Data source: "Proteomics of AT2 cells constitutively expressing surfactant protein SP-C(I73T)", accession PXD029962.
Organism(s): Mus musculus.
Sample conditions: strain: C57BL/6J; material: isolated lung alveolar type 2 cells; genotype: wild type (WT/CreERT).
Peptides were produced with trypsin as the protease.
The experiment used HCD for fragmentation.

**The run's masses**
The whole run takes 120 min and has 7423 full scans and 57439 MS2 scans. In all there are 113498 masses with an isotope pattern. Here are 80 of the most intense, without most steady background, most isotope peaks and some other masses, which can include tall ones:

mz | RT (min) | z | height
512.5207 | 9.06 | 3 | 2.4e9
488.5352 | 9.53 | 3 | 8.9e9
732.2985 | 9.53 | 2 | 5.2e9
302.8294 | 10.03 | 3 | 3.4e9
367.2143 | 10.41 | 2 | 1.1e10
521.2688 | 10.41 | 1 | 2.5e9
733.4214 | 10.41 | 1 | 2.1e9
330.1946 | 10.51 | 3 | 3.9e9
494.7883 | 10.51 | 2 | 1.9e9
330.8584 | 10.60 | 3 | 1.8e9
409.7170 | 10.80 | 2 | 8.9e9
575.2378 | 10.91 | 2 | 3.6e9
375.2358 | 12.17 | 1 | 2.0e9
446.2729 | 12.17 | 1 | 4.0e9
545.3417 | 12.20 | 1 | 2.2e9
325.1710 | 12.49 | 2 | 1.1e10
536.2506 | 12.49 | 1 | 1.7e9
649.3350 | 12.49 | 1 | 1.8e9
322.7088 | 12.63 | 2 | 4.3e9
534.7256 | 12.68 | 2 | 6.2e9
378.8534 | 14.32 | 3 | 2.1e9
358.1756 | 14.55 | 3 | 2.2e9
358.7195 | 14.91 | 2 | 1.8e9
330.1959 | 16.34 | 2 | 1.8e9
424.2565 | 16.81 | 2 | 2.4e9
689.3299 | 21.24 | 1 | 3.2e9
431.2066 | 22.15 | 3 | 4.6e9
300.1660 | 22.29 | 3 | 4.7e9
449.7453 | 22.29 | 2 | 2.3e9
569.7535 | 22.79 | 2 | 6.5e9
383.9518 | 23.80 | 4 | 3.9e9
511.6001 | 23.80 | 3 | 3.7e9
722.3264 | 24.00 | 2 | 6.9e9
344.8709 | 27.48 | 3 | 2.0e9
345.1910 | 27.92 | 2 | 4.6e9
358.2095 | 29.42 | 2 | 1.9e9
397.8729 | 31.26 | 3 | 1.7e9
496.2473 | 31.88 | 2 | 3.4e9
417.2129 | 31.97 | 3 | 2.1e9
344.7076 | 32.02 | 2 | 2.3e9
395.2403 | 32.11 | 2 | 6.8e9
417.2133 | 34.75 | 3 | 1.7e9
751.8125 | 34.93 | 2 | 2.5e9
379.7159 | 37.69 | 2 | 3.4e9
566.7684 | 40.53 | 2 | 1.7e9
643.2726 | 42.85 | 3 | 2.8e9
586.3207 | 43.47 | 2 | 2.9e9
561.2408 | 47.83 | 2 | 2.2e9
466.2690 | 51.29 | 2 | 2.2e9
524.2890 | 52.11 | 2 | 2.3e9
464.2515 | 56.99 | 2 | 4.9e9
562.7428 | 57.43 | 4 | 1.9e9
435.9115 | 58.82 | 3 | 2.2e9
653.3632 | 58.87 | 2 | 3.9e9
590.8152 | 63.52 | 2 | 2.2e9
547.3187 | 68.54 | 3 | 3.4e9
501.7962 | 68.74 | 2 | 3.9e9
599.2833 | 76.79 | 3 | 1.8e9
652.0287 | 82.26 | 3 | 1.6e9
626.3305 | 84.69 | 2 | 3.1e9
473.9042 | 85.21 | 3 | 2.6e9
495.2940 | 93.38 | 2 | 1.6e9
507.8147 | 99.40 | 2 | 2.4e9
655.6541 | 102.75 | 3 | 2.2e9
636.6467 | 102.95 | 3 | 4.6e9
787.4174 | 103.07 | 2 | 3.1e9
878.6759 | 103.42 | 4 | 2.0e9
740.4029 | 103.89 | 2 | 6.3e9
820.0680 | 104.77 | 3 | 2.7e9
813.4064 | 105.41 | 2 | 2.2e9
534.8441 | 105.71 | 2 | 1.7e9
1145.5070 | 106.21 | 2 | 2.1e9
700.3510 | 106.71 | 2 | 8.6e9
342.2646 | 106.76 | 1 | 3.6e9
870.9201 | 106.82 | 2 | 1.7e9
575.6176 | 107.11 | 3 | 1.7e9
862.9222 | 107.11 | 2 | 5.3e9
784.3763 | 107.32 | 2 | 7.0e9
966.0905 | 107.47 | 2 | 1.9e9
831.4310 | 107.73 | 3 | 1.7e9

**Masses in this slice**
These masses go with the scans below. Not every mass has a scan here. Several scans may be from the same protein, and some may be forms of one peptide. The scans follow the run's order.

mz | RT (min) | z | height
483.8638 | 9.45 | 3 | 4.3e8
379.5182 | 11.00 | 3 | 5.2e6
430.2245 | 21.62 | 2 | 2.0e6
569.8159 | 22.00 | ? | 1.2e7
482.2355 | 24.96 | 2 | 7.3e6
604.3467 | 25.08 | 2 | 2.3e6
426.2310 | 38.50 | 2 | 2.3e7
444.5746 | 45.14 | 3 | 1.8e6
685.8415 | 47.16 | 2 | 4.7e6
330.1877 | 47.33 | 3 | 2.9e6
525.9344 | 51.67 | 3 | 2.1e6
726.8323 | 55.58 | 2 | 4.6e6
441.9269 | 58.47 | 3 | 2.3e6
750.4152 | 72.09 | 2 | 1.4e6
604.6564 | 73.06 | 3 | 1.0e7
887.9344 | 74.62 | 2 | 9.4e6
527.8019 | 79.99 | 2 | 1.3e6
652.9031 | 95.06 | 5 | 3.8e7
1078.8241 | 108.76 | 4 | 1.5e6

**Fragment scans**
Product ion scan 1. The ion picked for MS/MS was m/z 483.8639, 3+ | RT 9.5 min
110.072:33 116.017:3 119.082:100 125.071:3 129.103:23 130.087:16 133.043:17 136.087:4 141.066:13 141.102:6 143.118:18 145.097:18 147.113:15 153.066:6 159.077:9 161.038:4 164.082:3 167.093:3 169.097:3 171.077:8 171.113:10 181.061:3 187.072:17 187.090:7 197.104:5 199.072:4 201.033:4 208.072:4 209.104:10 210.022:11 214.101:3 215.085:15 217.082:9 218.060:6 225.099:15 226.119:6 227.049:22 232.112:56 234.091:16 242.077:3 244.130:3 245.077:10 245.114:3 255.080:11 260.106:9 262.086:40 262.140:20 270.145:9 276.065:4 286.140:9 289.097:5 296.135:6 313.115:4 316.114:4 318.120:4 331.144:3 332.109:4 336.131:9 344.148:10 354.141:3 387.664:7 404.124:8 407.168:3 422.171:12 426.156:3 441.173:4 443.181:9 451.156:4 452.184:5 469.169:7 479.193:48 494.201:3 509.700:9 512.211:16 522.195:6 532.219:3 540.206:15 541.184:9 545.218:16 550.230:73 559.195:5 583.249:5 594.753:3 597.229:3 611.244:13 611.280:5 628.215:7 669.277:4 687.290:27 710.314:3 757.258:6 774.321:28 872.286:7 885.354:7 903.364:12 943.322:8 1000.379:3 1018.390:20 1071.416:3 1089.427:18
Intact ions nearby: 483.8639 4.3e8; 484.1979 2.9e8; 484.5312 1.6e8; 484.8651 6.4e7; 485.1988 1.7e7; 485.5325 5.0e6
Leading candidate: TC(cam)VADESHGGC(cam)EK (moderate, 75%)
Peak identities: 110.07 (Imm-H) | 129.10 (y1-H2O) | 130.09 (y1-NH3) | 133.04 (Imm-C(cam)) | 147.11 (y1) | 234.09 (a2) | 262.09 (b2) | 286.14 (int VAD) | 316.11 (int ADE) | 331.14 (int C(cam)VA) | 332.11 (int DES) | 336.13 (int ESH-H2O) | 344.15 (y6++) | 354.14 (int ESH) | 387.66 (y7++) | 404.12 (int GGC(cam)E) | 443.18 (y8-H2O++) | 452.18 (y8++) | 469.17 (int DESH) | 479.19 (b9++) | 509.70 (y9++) | 532.22 (y5-H2O) | 545.22 (y10++) | 550.23 (y5) | 594.75 (y11++) | 669.28 (y6-H2O) | 687.29 (y6) | 774.32 (y7) | 885.35 (y8-H2O) | 903.36 (y8) | 1000.38 (y9-H2O) | 1018.39 (y9) | 1071.42 (y10-H2O) | 1089.43 (y10)

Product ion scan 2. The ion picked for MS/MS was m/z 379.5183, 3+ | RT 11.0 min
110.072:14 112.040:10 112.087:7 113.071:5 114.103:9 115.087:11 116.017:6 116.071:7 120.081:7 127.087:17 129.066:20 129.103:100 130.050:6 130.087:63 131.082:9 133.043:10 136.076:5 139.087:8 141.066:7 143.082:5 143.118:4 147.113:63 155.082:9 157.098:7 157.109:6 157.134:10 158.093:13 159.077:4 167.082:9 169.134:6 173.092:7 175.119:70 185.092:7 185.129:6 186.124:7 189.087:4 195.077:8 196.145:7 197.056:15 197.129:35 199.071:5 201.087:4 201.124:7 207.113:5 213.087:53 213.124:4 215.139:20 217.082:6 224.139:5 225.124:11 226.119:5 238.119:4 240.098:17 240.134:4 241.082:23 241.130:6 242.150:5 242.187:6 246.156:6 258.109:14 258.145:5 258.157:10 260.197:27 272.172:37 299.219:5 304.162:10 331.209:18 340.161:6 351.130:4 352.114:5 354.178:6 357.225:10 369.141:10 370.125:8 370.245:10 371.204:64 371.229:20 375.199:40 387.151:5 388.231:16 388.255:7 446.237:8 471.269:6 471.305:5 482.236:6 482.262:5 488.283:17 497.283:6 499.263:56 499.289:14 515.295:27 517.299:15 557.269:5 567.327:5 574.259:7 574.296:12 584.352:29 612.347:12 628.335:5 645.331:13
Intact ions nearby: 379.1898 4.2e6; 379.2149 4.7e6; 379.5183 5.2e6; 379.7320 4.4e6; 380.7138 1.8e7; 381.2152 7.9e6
Leading candidate: GKDTSC(cam)LAER (strong, 90%)
Source protein: Protein canopy homolog 3 (Cnpy3, Q9DAU1)
Peak identities: 112.09 (Imm-R-NH3) | 133.04 (Imm-C(cam)) | 157.11 (y1-H2O) | 158.09 (y1-NH3) | 175.12 (y1) | 186.12 (b2) | 304.16 (y2) | 375.20 (y3) | 488.28 (y4)

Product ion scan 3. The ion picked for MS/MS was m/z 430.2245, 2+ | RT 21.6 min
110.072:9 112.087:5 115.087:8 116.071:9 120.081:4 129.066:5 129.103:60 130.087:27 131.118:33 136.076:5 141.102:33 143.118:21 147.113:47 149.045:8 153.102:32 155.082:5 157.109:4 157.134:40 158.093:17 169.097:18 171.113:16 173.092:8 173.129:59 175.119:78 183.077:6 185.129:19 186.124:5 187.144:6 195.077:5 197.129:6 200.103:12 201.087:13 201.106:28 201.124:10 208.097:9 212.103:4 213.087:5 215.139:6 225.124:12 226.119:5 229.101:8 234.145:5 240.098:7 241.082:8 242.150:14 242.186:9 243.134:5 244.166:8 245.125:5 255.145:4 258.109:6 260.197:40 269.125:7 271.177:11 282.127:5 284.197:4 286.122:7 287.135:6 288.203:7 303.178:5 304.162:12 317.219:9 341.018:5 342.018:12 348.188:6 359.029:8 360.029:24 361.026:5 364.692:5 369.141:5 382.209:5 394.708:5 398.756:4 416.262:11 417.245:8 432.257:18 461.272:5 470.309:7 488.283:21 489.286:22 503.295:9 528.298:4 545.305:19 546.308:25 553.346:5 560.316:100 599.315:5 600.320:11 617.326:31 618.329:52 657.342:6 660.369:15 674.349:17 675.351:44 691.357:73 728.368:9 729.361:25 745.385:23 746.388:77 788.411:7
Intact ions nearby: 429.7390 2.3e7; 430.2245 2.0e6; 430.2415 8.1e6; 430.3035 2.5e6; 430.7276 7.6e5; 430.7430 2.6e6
Leading candidate: APMGAGISR (strong, 90%)
Source protein: Phosphopentomutase (Pgm2, Q7TSV4)
Peak identities: 112.09 (Imm-R-NH3) | 141.10 (a2) | 157.11 (y1-H2O) | 158.09 (y1-NH3) | 169.10 (b2) | 175.12 (y1) | 242.15 (int AGI) | 245.13 (y2-NH3) | 282.13 (b3-H2O) | 286.12 (int PMG) | 394.71 (y8++) | 432.26 (y4) | 503.30 (y5) | 560.32 (y6) | 691.36 (y7) | 788.41 (y8)

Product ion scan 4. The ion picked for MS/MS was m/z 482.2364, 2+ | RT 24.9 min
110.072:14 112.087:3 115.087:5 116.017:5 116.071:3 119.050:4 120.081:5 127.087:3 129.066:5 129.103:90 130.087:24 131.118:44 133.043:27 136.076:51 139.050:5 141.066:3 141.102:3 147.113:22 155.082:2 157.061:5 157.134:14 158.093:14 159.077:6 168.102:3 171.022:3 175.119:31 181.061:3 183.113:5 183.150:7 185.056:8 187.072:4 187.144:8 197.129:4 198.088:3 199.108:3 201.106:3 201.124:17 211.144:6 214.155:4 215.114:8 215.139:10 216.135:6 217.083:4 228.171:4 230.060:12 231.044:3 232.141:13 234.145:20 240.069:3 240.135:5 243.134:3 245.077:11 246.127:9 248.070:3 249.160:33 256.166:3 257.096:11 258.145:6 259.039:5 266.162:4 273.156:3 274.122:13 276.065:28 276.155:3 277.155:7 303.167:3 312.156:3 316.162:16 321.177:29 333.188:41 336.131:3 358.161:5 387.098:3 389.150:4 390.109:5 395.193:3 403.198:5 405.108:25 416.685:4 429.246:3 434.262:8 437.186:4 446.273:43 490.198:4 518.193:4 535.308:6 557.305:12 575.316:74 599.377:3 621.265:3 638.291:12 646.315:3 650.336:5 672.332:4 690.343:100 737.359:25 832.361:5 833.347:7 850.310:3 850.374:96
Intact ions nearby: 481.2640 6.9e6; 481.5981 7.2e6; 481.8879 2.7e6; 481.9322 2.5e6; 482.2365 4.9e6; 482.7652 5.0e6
Leading candidate: IC(cam)DEITGR (strong, 90%)
Source protein: Glycerol-3-phosphate dehydrogenase 1-like protein (Gpd1l, Q3ULJ0)
Peak identities: 112.09 (Imm-R-NH3) | 133.04 (Imm-C(cam)) | 158.09 (y1-NH3) | 175.12 (y1) | 215.11 (y2-NH3) | 232.14 (y2) | 246.13 (a2) | 274.12 (b2) | 316.16 (y3-NH3) | 333.19 (y3) | 358.16 (int DEI) | 387.10 (int C(cam)DE-H2O) | 389.15 (b3) | 405.11 (int C(cam)DE) | 416.69 (y7-H2O++) | 429.25 (y4-NH3) | 446.27 (y4) | 490.20 (a4) | 518.19 (b4) | 557.31 (y5-H2O) | 575.32 (y5) | 672.33 (y6-H2O) | 690.34 (y6) | 832.36 (y7-H2O) | 833.35 (y7-NH3) | 850.37 (y7)

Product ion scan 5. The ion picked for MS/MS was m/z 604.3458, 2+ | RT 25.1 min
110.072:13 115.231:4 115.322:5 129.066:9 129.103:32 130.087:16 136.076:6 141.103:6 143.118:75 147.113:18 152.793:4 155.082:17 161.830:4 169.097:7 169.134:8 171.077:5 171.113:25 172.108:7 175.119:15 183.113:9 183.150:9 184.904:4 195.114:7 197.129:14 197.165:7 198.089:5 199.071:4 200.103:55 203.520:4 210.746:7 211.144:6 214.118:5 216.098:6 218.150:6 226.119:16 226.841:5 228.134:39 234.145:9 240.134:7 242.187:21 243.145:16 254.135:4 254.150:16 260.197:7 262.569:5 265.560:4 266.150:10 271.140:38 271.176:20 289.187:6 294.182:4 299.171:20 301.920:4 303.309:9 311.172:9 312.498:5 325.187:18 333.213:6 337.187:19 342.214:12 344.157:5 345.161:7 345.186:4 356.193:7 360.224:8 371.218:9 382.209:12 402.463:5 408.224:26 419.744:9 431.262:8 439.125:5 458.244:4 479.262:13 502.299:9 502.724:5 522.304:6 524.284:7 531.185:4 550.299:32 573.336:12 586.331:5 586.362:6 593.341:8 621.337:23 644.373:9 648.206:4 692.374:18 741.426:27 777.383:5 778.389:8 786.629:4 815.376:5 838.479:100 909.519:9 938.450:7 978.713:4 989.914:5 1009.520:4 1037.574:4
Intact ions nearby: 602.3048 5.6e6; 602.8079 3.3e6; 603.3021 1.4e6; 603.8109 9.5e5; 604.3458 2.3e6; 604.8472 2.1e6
Leading candidate: VAGAAPPAAAAAAAK (very strong, 99%)
Source protein: Elastin (Eln, P54320)
Peak identities: 129.10 (y1-H2O) | 130.09 (y1-NH3) | 143.12 (a2) | 147.11 (y1) | 171.11 (b2) | 200.10 (int AGA) | 214.12 (int AAA) | 218.15 (y2) | 228.13 (b3) | 240.13 (int AAP) | 266.15 (int APP) | 271.14 (int AGAA) | 271.18 (y3-H2O) | 289.19 (y3) | 299.17 (b4) | 311.17 (int PAAA) | 337.19 (int AAPP) | 342.21 (y4-H2O) | 360.22 (y4) | 371.22 (y9++) | 382.21 (int PAAAA) | 408.22 (int PPAAA) | 419.74 (y10++) | 431.26 (y5) | 479.26 (int PPAAAA) | 502.30 (y6) | 573.34 (y7) | 644.37 (y8) | 741.43 (y9) | 838.48 (y10) | 909.52 (y11) | 1037.57 (y13)

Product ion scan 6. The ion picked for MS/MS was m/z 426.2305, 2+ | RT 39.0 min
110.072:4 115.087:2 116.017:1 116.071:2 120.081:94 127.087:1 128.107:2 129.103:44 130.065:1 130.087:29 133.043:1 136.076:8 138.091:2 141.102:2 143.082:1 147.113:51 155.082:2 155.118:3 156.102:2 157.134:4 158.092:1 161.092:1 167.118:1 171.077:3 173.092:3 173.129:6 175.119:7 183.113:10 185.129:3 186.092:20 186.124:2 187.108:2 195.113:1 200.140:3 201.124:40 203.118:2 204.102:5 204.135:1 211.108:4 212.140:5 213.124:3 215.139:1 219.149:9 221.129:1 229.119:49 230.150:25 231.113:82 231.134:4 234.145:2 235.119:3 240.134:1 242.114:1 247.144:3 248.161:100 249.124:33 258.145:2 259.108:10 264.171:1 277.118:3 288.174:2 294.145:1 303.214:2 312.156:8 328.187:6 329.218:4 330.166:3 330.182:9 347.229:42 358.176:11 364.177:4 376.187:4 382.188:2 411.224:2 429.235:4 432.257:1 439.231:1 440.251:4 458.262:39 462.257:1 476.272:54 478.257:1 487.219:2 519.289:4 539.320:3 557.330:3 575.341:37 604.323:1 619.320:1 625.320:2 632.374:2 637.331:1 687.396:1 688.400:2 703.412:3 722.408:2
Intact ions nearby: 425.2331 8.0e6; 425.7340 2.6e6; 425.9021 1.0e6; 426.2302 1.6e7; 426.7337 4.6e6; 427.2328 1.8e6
Leading candidate: EFLDVTK (strong, 95%)
Source protein: Cystatin domain-containing protein 1 (Cstdc1, Q8VII3)
Peak identities: 120.08 (Imm-F) | 129.10 (y1-H2O) | 130.09 (y1-NH3) | 147.11 (y1) | 173.13 (int VT-CO) | 183.11 (int VT-H2O) | 201.12 (int VT) | 229.12 (int LD) | 230.15 (y2-H2O) | 231.13 (y2-NH3) | 248.16 (y2) | 249.12 (a2) | 259.11 (b2-H2O) | 277.12 (b2) | 288.17 (y5++) | 328.19 (int LDV) | 329.22 (y3-H2O) | 347.23 (y3) | 376.19 (int FLD) | 429.24 (int LDVT) | 462.26 (y4) | 487.22 (b4-H2O) | 557.33 (y5-H2O) | 575.34 (y5) | 722.41 (y6)

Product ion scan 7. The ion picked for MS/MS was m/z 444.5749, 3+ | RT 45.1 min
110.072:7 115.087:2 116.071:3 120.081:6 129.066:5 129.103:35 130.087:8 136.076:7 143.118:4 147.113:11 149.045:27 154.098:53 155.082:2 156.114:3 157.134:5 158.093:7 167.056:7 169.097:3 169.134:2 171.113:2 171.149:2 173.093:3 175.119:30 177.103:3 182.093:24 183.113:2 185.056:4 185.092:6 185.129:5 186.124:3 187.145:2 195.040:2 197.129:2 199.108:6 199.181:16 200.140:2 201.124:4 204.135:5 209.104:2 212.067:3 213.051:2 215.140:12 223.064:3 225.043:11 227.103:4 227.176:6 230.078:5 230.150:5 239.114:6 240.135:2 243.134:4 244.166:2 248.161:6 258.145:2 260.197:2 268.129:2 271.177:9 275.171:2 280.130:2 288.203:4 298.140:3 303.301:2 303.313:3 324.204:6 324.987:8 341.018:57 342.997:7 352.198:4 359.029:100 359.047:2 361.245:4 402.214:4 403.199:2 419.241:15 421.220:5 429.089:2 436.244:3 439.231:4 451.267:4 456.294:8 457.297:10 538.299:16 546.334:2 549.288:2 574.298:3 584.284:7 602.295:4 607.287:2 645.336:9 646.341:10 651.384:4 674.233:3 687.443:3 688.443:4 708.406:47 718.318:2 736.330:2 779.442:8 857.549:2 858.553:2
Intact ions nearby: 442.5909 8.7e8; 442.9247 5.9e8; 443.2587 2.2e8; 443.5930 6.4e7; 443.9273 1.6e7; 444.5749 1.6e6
Leading candidate: no reliable match

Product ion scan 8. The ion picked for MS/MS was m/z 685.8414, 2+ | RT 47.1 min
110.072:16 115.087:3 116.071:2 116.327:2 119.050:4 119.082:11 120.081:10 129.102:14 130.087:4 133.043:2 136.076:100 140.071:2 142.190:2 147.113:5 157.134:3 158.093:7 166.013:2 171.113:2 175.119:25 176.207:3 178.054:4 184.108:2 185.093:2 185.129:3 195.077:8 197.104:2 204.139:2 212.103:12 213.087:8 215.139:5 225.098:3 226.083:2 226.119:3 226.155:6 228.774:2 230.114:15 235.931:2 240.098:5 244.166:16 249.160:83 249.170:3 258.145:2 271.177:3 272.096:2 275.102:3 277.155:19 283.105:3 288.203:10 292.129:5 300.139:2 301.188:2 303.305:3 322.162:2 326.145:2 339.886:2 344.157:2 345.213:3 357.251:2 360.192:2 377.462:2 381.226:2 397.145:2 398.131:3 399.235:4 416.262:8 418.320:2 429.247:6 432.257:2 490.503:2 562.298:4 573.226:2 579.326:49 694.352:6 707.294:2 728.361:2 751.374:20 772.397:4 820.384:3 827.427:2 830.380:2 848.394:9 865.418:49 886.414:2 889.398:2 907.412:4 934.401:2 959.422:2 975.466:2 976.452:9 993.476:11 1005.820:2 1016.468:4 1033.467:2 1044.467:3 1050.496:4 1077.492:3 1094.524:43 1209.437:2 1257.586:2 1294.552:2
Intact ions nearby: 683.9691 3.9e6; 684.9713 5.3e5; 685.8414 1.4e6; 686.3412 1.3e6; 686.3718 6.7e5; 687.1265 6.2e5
Leading candidate: YITQNGDYQLR (very strong, 99%)
Source protein: AP-1 complex subunit mu-1 (Ap1m1, P35585)
Peak identities: 136.08 (Imm-Y) | 158.09 (y1-NH3) | 175.12 (y1) | 212.10 (int TQ-H2O) | 215.14 (int IT) | 230.11 (int TQ) | 249.16 (a2) | 271.18 (y2-NH3) | 277.16 (b2) | 288.20 (y2) | 292.13 (int YQ) | 326.15 (int TQN-H2O) | 344.16 (int TQN) | 360.19 (b3-H2O) | 399.24 (y3-NH3) | 416.26 (y3) | 562.30 (y4-NH3) | 579.33 (y4) | 694.35 (y5) | 751.37 (y6) | 848.39 (y7-NH3) | 865.42 (y7) | 975.47 (y8-H2O) | 976.45 (y8-NH3) | 993.48 (y8) | 1077.49 (y9-NH3) | 1094.52 (y9)

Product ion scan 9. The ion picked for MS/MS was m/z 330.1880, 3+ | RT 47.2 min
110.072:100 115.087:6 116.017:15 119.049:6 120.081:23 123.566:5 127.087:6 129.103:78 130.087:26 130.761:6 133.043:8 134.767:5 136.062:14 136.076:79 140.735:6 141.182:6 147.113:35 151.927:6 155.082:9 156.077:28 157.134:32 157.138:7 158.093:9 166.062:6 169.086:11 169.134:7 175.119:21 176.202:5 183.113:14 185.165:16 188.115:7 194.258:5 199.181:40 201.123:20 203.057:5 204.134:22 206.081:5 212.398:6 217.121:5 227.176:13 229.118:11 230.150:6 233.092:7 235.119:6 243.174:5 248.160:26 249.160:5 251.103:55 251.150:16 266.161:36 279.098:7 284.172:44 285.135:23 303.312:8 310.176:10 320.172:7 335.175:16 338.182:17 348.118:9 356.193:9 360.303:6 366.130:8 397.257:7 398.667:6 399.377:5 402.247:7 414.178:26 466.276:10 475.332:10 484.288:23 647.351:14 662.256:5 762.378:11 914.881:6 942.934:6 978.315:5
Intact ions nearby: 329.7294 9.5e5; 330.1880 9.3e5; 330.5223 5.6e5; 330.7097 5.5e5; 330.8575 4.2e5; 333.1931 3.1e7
Leading candidate: LLDYSLHK (very strong, 99%)
Source protein: Protein canopy homolog 3 (Cnpy3, Q9DAU1)
Peak identities: 110.07 (Imm-H) | 129.10 (y1-H2O) | 130.09 (y1-NH3) | 136.08 (Imm-Y) | 147.11 (y1) | 199.18 (a2) | 227.18 (b2) | 266.16 (y2-H2O) | 284.17 (y2) | 320.17 (int SLH-H2O) | 338.18 (int SLH) | 348.12 (int DYS-H2O) | 366.13 (int DYS) | 397.26 (y3) | 466.28 (y4-H2O) | 484.29 (y4) | 647.35 (y5) | 762.38 (y6)

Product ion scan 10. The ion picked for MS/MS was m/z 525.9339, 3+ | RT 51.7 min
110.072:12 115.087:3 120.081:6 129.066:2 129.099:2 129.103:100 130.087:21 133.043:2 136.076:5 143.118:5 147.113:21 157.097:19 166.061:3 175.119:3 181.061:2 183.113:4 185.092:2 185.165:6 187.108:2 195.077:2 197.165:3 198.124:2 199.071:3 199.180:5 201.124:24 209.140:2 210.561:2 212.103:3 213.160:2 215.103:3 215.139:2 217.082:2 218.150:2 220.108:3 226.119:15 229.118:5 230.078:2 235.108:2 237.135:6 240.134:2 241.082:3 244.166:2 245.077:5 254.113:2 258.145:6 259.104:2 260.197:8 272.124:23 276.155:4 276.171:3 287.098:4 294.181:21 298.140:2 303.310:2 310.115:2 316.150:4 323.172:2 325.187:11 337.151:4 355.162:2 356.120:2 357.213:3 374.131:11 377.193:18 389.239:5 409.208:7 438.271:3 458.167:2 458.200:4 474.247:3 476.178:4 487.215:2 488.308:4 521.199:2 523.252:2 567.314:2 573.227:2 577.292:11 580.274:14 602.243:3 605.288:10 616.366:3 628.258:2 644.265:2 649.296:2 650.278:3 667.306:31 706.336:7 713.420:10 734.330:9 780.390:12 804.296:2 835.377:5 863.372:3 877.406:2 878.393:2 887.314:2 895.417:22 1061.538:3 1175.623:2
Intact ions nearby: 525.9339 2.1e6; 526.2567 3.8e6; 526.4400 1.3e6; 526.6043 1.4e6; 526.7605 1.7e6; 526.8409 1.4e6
Leading candidate: RYGPMEEPQVIEK (very strong, 99%)
Source protein: Phospholipid hydroperoxide glutathione peroxidase GPX4 (Gpx4, O70325)
Peak identities: 129.10 (y1-H2O) | 130.09 (y1-NH3) | 136.08 (Imm-Y) | 147.11 (y1) | 258.15 (y2-H2O) | 276.16 (y2) | 357.21 (y6++) | 377.19 (b3) | 389.24 (y3) | 474.25 (b4) | 488.31 (y4) | 577.29 (a5) | 605.29 (b5) | 616.37 (y5) | 706.34 (b12-H2O++) | 713.42 (y6) | 734.33 (b6) | 835.38 (a7) | 863.37 (b7)
Another precursor seems to contribute: GVDLSGNDFK, charge 2, m/z 526.26; its peaks: 157.10 (b2) | 272.12 (b3) | 294.18 (y2) | 409.21 (y3) | 523.25 (y4) | 580.27 (y5) | 667.31 (y6) | 780.39 (y7) | 895.42 (y8)

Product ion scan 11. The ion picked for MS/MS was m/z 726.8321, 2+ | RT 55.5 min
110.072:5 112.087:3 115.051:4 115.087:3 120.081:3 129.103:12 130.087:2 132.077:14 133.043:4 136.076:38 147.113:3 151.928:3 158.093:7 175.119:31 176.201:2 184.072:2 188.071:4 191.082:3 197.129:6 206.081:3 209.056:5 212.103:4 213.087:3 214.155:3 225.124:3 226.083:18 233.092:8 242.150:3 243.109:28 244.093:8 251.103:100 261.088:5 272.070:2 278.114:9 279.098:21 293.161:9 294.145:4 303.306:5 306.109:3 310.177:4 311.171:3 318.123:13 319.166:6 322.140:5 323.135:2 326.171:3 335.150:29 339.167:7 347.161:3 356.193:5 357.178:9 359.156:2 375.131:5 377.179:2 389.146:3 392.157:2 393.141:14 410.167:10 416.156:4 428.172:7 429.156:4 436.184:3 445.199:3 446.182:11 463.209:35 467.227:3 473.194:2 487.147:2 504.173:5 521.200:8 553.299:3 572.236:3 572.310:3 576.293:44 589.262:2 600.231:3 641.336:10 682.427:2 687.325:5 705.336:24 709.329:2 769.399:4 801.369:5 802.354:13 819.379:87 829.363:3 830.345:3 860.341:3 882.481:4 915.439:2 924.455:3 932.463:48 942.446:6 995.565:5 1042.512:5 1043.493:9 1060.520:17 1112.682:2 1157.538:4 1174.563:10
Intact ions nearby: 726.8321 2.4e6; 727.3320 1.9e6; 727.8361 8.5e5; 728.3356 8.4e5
Leading candidate: DYNQLNELQC(cam)R (very strong, 99%)
Source protein: Glutathione peroxidase 2 (Gpx2, Q9JHC0)
Peak identities: 112.09 (Imm-R-NH3) | 133.04 (Imm-C(cam)) | 136.08 (Imm-Y) | 158.09 (y1-NH3) | 175.12 (y1) | 214.16 (int QL-CO) | 226.08 (int NE-H2O) | 242.15 (int QL) | 243.11 (int NQ) | 244.09 (int NE) | 251.10 (a2) | 261.09 (b2-H2O) | 278.11 (int YN) | 279.10 (b2) | 318.12 (y2-NH3) | 335.15 (y2) | 339.17 (int LNE-H2O) | 356.19 (int NQL) | 357.18 (int LNE) | 375.13 (b3-H2O) | 393.14 (b3) | 445.20 (y3-H2O) | 446.18 (y3-NH3) | 463.21 (y3) | 504.17 (b4-NH3) | 521.20 (b4) | 576.29 (y4) | 687.33 (y5-H2O) | 705.34 (y5) | 801.37 (y6-H2O) | 802.35 (y6-NH3) | 819.38 (y6) | 860.34 (b7-NH3) | 915.44 (y7-NH3) | 932.46 (y7) | 1042.51 (y8-H2O) | 1043.49 (y8-NH3) | 1060.52 (y8) | 1157.54 (y9-NH3) | 1174.56 (y9)

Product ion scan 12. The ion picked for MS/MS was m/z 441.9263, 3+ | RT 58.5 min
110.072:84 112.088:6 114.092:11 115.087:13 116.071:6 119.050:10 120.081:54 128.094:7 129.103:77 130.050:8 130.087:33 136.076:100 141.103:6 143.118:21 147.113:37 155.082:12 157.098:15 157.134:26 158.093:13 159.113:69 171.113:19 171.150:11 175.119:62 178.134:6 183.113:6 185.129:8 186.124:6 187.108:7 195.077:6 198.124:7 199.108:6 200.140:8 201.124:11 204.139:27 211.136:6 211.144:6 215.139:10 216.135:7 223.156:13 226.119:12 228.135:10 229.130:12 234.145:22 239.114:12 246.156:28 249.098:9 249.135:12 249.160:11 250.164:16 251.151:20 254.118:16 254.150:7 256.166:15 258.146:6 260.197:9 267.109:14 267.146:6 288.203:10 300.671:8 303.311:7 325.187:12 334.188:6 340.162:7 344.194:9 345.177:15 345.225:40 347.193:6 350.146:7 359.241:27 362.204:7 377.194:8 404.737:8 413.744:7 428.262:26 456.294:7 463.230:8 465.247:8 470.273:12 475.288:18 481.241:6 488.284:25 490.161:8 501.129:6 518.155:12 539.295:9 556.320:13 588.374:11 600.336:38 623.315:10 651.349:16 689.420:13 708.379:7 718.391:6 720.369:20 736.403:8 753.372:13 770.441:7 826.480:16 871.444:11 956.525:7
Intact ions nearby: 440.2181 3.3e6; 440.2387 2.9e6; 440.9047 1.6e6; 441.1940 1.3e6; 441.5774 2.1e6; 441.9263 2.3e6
Leading candidate: IGVVEHTLLQSK (very strong, 99%)
Source protein: Intraflagellar transport protein 57 homolog (Ift57, Q8BXG3)
Peak identities: 110.07 (Imm-H) | 129.10 (y1-H2O) | 130.09 (y1-NH3) | 143.12 (a2) | 147.11 (y1) | 171.11 (b2) | 216.14 (y2-H2O) | 234.15 (y2) | 256.17 (int GVV) | 344.19 (y3-H2O) | 345.18 (y3-NH3) | 362.20 (y3) | 404.74 (y7-H2O++) | 413.74 (y7++) | 465.25 (int VVEH) | 475.29 (y4) | 481.24 (int EHTL) | 588.37 (y5) | 689.42 (y6) | 718.39 (b7-H2O) | 736.40 (b7) | 826.48 (y7)

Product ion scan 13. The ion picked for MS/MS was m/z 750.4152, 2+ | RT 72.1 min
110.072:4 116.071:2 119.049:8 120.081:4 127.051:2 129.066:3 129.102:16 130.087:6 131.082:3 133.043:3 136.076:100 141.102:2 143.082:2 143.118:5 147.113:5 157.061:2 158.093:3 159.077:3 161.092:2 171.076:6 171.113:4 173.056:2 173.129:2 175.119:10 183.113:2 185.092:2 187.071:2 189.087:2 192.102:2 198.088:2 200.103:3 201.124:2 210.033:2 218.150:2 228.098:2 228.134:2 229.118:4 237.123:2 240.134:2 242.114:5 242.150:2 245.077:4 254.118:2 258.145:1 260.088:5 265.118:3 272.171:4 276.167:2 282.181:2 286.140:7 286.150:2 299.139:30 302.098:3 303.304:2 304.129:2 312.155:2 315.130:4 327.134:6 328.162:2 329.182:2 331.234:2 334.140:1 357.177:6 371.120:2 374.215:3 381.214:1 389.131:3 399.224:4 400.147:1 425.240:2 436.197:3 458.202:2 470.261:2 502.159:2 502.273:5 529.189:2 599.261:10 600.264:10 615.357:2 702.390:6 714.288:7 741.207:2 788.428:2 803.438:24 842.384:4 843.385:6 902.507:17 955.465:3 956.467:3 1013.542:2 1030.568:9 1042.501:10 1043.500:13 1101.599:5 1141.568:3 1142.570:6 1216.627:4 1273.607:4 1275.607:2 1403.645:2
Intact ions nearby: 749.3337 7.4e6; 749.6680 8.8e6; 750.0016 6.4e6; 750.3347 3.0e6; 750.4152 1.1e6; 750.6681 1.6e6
Leading candidate: LGLDAQVTSIQAQR (very strong, 99%)
Source protein: Cilia- and flagella-associated protein 53 (Cfap53, Q9D439)
Peak identities: 143.12 (a2) | 158.09 (y1-NH3) | 171.11 (b2) | 175.12 (y1) | 286.14 (int GLD) | 286.15 (y2-NH3) | 315.13 (int DAQ) | 328.16 (int QAQ) | 329.18 (int QVT) | 357.18 (int GLDA) | 374.22 (y3) | 381.21 (b4-H2O) | 399.22 (b4) | 470.26 (b5) | 502.27 (y4) | 615.36 (y5) | 702.39 (y6) | 803.44 (y7) | 902.51 (y8) | 1013.54 (y9-NH3) | 1030.57 (y9) | 1101.60 (y10) | 1216.63 (y11)
Another precursor seems to contribute: YYTSASGDEMVSLKDYC(cam)TR, charge 3, m/z 749.33; its peaks: 276.17 (y2) | 327.13 (b2) | 436.20 (y3) | 599.26 (y4) | 714.29 (y5) | 842.38 (y6) | 955.47 (y7) | 1042.50 (y8) | 1141.57 (y9)

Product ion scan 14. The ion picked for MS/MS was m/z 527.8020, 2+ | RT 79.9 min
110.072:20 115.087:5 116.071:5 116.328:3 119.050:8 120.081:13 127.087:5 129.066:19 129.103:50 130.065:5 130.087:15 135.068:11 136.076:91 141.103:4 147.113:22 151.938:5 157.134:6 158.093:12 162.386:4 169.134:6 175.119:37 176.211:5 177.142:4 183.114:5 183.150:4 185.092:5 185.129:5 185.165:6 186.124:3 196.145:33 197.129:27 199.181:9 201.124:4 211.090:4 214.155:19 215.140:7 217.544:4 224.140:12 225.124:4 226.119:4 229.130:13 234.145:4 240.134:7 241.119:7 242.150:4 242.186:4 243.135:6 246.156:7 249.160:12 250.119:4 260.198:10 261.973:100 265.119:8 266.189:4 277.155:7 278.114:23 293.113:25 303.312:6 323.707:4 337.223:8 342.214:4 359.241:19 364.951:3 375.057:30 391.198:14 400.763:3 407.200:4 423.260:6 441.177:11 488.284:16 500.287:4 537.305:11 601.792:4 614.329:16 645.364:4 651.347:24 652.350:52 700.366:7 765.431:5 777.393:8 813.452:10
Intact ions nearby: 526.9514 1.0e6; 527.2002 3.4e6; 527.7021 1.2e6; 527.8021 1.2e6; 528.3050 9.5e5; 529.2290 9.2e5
Leading candidate: QILYNYLK (very strong, 99%)
Source protein: Cingulin-like protein 1 (Cgnl1, Q6AW69)
Peak identities: 129.10 (y1-H2O) | 130.09 (y1-NH3) | 136.08 (Imm-Y) | 147.11 (y1) | 214.16 (a2) | 224.14 (b2-H2O) | 225.12 (b2-NH3) | 242.15 (b2) | 242.19 (y2-H2O) | 260.20 (y2) | 337.22 (b3-H2O) | 391.20 (int LYN) | 423.26 (y3) | 441.18 (int YNY) | 500.29 (b4-H2O) | 537.31 (y4) | 614.33 (b5-H2O) | 700.37 (y5) | 777.39 (b6-H2O) | 813.45 (y6)

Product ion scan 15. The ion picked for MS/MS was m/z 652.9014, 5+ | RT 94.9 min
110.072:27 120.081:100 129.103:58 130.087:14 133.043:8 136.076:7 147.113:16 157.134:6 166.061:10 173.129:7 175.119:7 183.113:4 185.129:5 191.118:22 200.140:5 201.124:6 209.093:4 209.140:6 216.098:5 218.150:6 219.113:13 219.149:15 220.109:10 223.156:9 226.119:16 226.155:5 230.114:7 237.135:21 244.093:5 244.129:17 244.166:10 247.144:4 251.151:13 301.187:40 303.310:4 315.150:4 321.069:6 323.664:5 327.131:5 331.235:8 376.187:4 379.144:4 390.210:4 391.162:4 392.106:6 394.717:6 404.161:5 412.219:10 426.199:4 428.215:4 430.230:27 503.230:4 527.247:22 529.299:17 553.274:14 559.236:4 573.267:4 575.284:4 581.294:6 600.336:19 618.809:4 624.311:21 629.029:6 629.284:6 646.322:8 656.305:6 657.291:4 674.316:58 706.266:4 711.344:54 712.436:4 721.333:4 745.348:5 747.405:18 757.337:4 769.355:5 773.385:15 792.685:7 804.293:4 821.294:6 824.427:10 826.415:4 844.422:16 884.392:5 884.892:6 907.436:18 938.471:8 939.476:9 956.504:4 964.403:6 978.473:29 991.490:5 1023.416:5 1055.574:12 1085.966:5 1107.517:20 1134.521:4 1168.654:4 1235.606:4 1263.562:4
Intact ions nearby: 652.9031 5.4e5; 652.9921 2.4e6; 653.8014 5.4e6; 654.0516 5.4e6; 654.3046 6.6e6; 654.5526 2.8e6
Leading candidate: TNDGGLAAGSPAM(ox)HVASFAPEPCTDNSDSLIAK (very weak, 35%) / TNDGGLAAGSP(ox)AMHVASFAPEPCTDNSDSLIAK (very weak, 10%) / TNDGGLAAGSPAMH(ox)VASFAPEPCTDNSDSLIAK (very weak, 5%)
Localization is not certain.
Source protein: A-kinase anchor protein 8 (Akap8, Q9DBR0), if the peptide is right
Peak identities, taking the likeliest candidate: 110.07 (Imm-H) | 120.08 (Imm-F) | 129.10 (y1-H2O) | 130.09 (y1-NH3) | 147.11 (y1) | 200.14 (y2-H2O) | 201.12 (y2-NH3) | 216.10 (b2) | 218.15 (y2) | 331.24 (y3) | 629.28 (b7) | 745.35 (y14++)

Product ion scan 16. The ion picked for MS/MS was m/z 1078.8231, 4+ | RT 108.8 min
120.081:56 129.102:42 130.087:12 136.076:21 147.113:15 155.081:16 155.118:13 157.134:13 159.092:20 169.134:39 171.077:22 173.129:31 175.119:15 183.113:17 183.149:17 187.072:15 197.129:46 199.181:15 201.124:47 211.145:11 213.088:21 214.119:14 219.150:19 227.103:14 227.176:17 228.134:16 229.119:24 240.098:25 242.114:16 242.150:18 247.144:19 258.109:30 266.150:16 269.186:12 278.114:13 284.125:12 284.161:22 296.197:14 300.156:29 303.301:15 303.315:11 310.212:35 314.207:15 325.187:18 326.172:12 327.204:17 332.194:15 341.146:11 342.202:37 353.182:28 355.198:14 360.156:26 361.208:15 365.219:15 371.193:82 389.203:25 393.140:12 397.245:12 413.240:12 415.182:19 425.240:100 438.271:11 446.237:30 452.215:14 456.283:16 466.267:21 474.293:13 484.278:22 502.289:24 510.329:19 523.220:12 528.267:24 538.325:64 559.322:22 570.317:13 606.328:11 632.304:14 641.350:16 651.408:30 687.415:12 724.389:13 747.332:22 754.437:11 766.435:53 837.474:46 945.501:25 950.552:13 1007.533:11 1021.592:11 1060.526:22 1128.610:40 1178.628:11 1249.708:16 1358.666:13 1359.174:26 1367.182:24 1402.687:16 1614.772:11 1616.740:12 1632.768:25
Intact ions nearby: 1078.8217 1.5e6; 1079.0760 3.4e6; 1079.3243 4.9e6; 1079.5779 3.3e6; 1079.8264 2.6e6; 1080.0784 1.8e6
Leading candidate: ISTSLPVLDLIDAIQPGSINYDLLKTENLDDEEKLNNAK (strong, 90%)
Source protein: Plastin-2 (Lcp1, Q61233)
Peak identities: 129.10 (y1-H2O) | 130.09 (y1-NH3) | 136.08 (Imm-Y) | 147.11 (y1) | 173.13 (a2) | 183.11 (b2-H2O) | 201.12 (b2) | 242.11 (int PGS) | 284.16 (b3-H2O) | 300.16 (int IDA) | 310.21 (int LPV) | 332.19 (y3) | 342.20 (int LDL) | 355.20 (int PGSI) | 361.21 (a4) | 371.19 (b4-H2O) | 389.20 (b4) | 393.14 (int NYD) | 397.25 (int SLPV) | 413.24 (int LIDA) | 425.24 (int PVLD) | 446.24 (y4) | 474.29 (a5) | 484.28 (b5-H2O) | 502.29 (b5) | 538.33 (int PVLDL) | 559.32 (y5) | 632.30 (int PGSINY) | 651.41 (int PVLDLI) | 687.42 (y6) | 945.50 (y8) | 1021.59 (b10-H2O) | 1060.53 (y9) | 1249.71 (b12-H2O) | 1358.67 (y24-NH3++) | 1359.17 (y24-NH3++ isotope) | 1367.18 (y24++) | 1402.69 (y12) | 1614.77 (y14-H2O) | 1632.77 (y14)

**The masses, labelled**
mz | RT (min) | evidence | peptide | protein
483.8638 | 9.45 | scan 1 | TC(cam)VADESHGGC(cam)EK (uncertain) | -
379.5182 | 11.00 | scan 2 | GKDTSC(cam)LAER | Cnpy3
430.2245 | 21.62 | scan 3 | APMGAGISR | Pgm2
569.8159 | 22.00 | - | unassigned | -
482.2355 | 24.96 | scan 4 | IC(cam)DEITGR | Gpd1l
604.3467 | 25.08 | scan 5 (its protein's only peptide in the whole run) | VAGAAPPAAAAAAAK | Eln (rests on one peptide)
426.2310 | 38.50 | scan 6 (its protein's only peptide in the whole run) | EFLDVTK | Cstdc1 (rests on one peptide)
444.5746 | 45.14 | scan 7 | unassigned | -
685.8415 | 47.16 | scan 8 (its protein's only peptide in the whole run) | YITQNGDYQLR | Ap1m1 (rests on one peptide)
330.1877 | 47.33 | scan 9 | LLDYSLHK | Cnpy3
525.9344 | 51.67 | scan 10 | RYGPMEEPQVIEK | Gpx4
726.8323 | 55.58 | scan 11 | DYNQLNELQC(cam)R | Gpx2
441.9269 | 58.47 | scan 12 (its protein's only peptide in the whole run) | IGVVEHTLLQSK | Ift57 (rests on one peptide)
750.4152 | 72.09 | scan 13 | LGLDAQVTSIQAQR | Cfap53
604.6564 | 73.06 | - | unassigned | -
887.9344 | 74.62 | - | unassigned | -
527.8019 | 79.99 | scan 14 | QILYNYLK | Cgnl1
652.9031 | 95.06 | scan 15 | TNDGGLAAGSPAM(ox)HVASFAPEPCTDNSDSLIAK (only a guess) | Akap8, if the peptide is right
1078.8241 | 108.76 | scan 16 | ISTSLPVLDLIDAIQPGSINYDLLKTENLDDEEKLNNAK | Lcp1

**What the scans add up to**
- Scans 2 and 9: 2 peptides of Protein canopy homolog 3 (Cnpy3, Q9DAU1). These scans cover residues 107-114 and 201-210 of its 276 residues.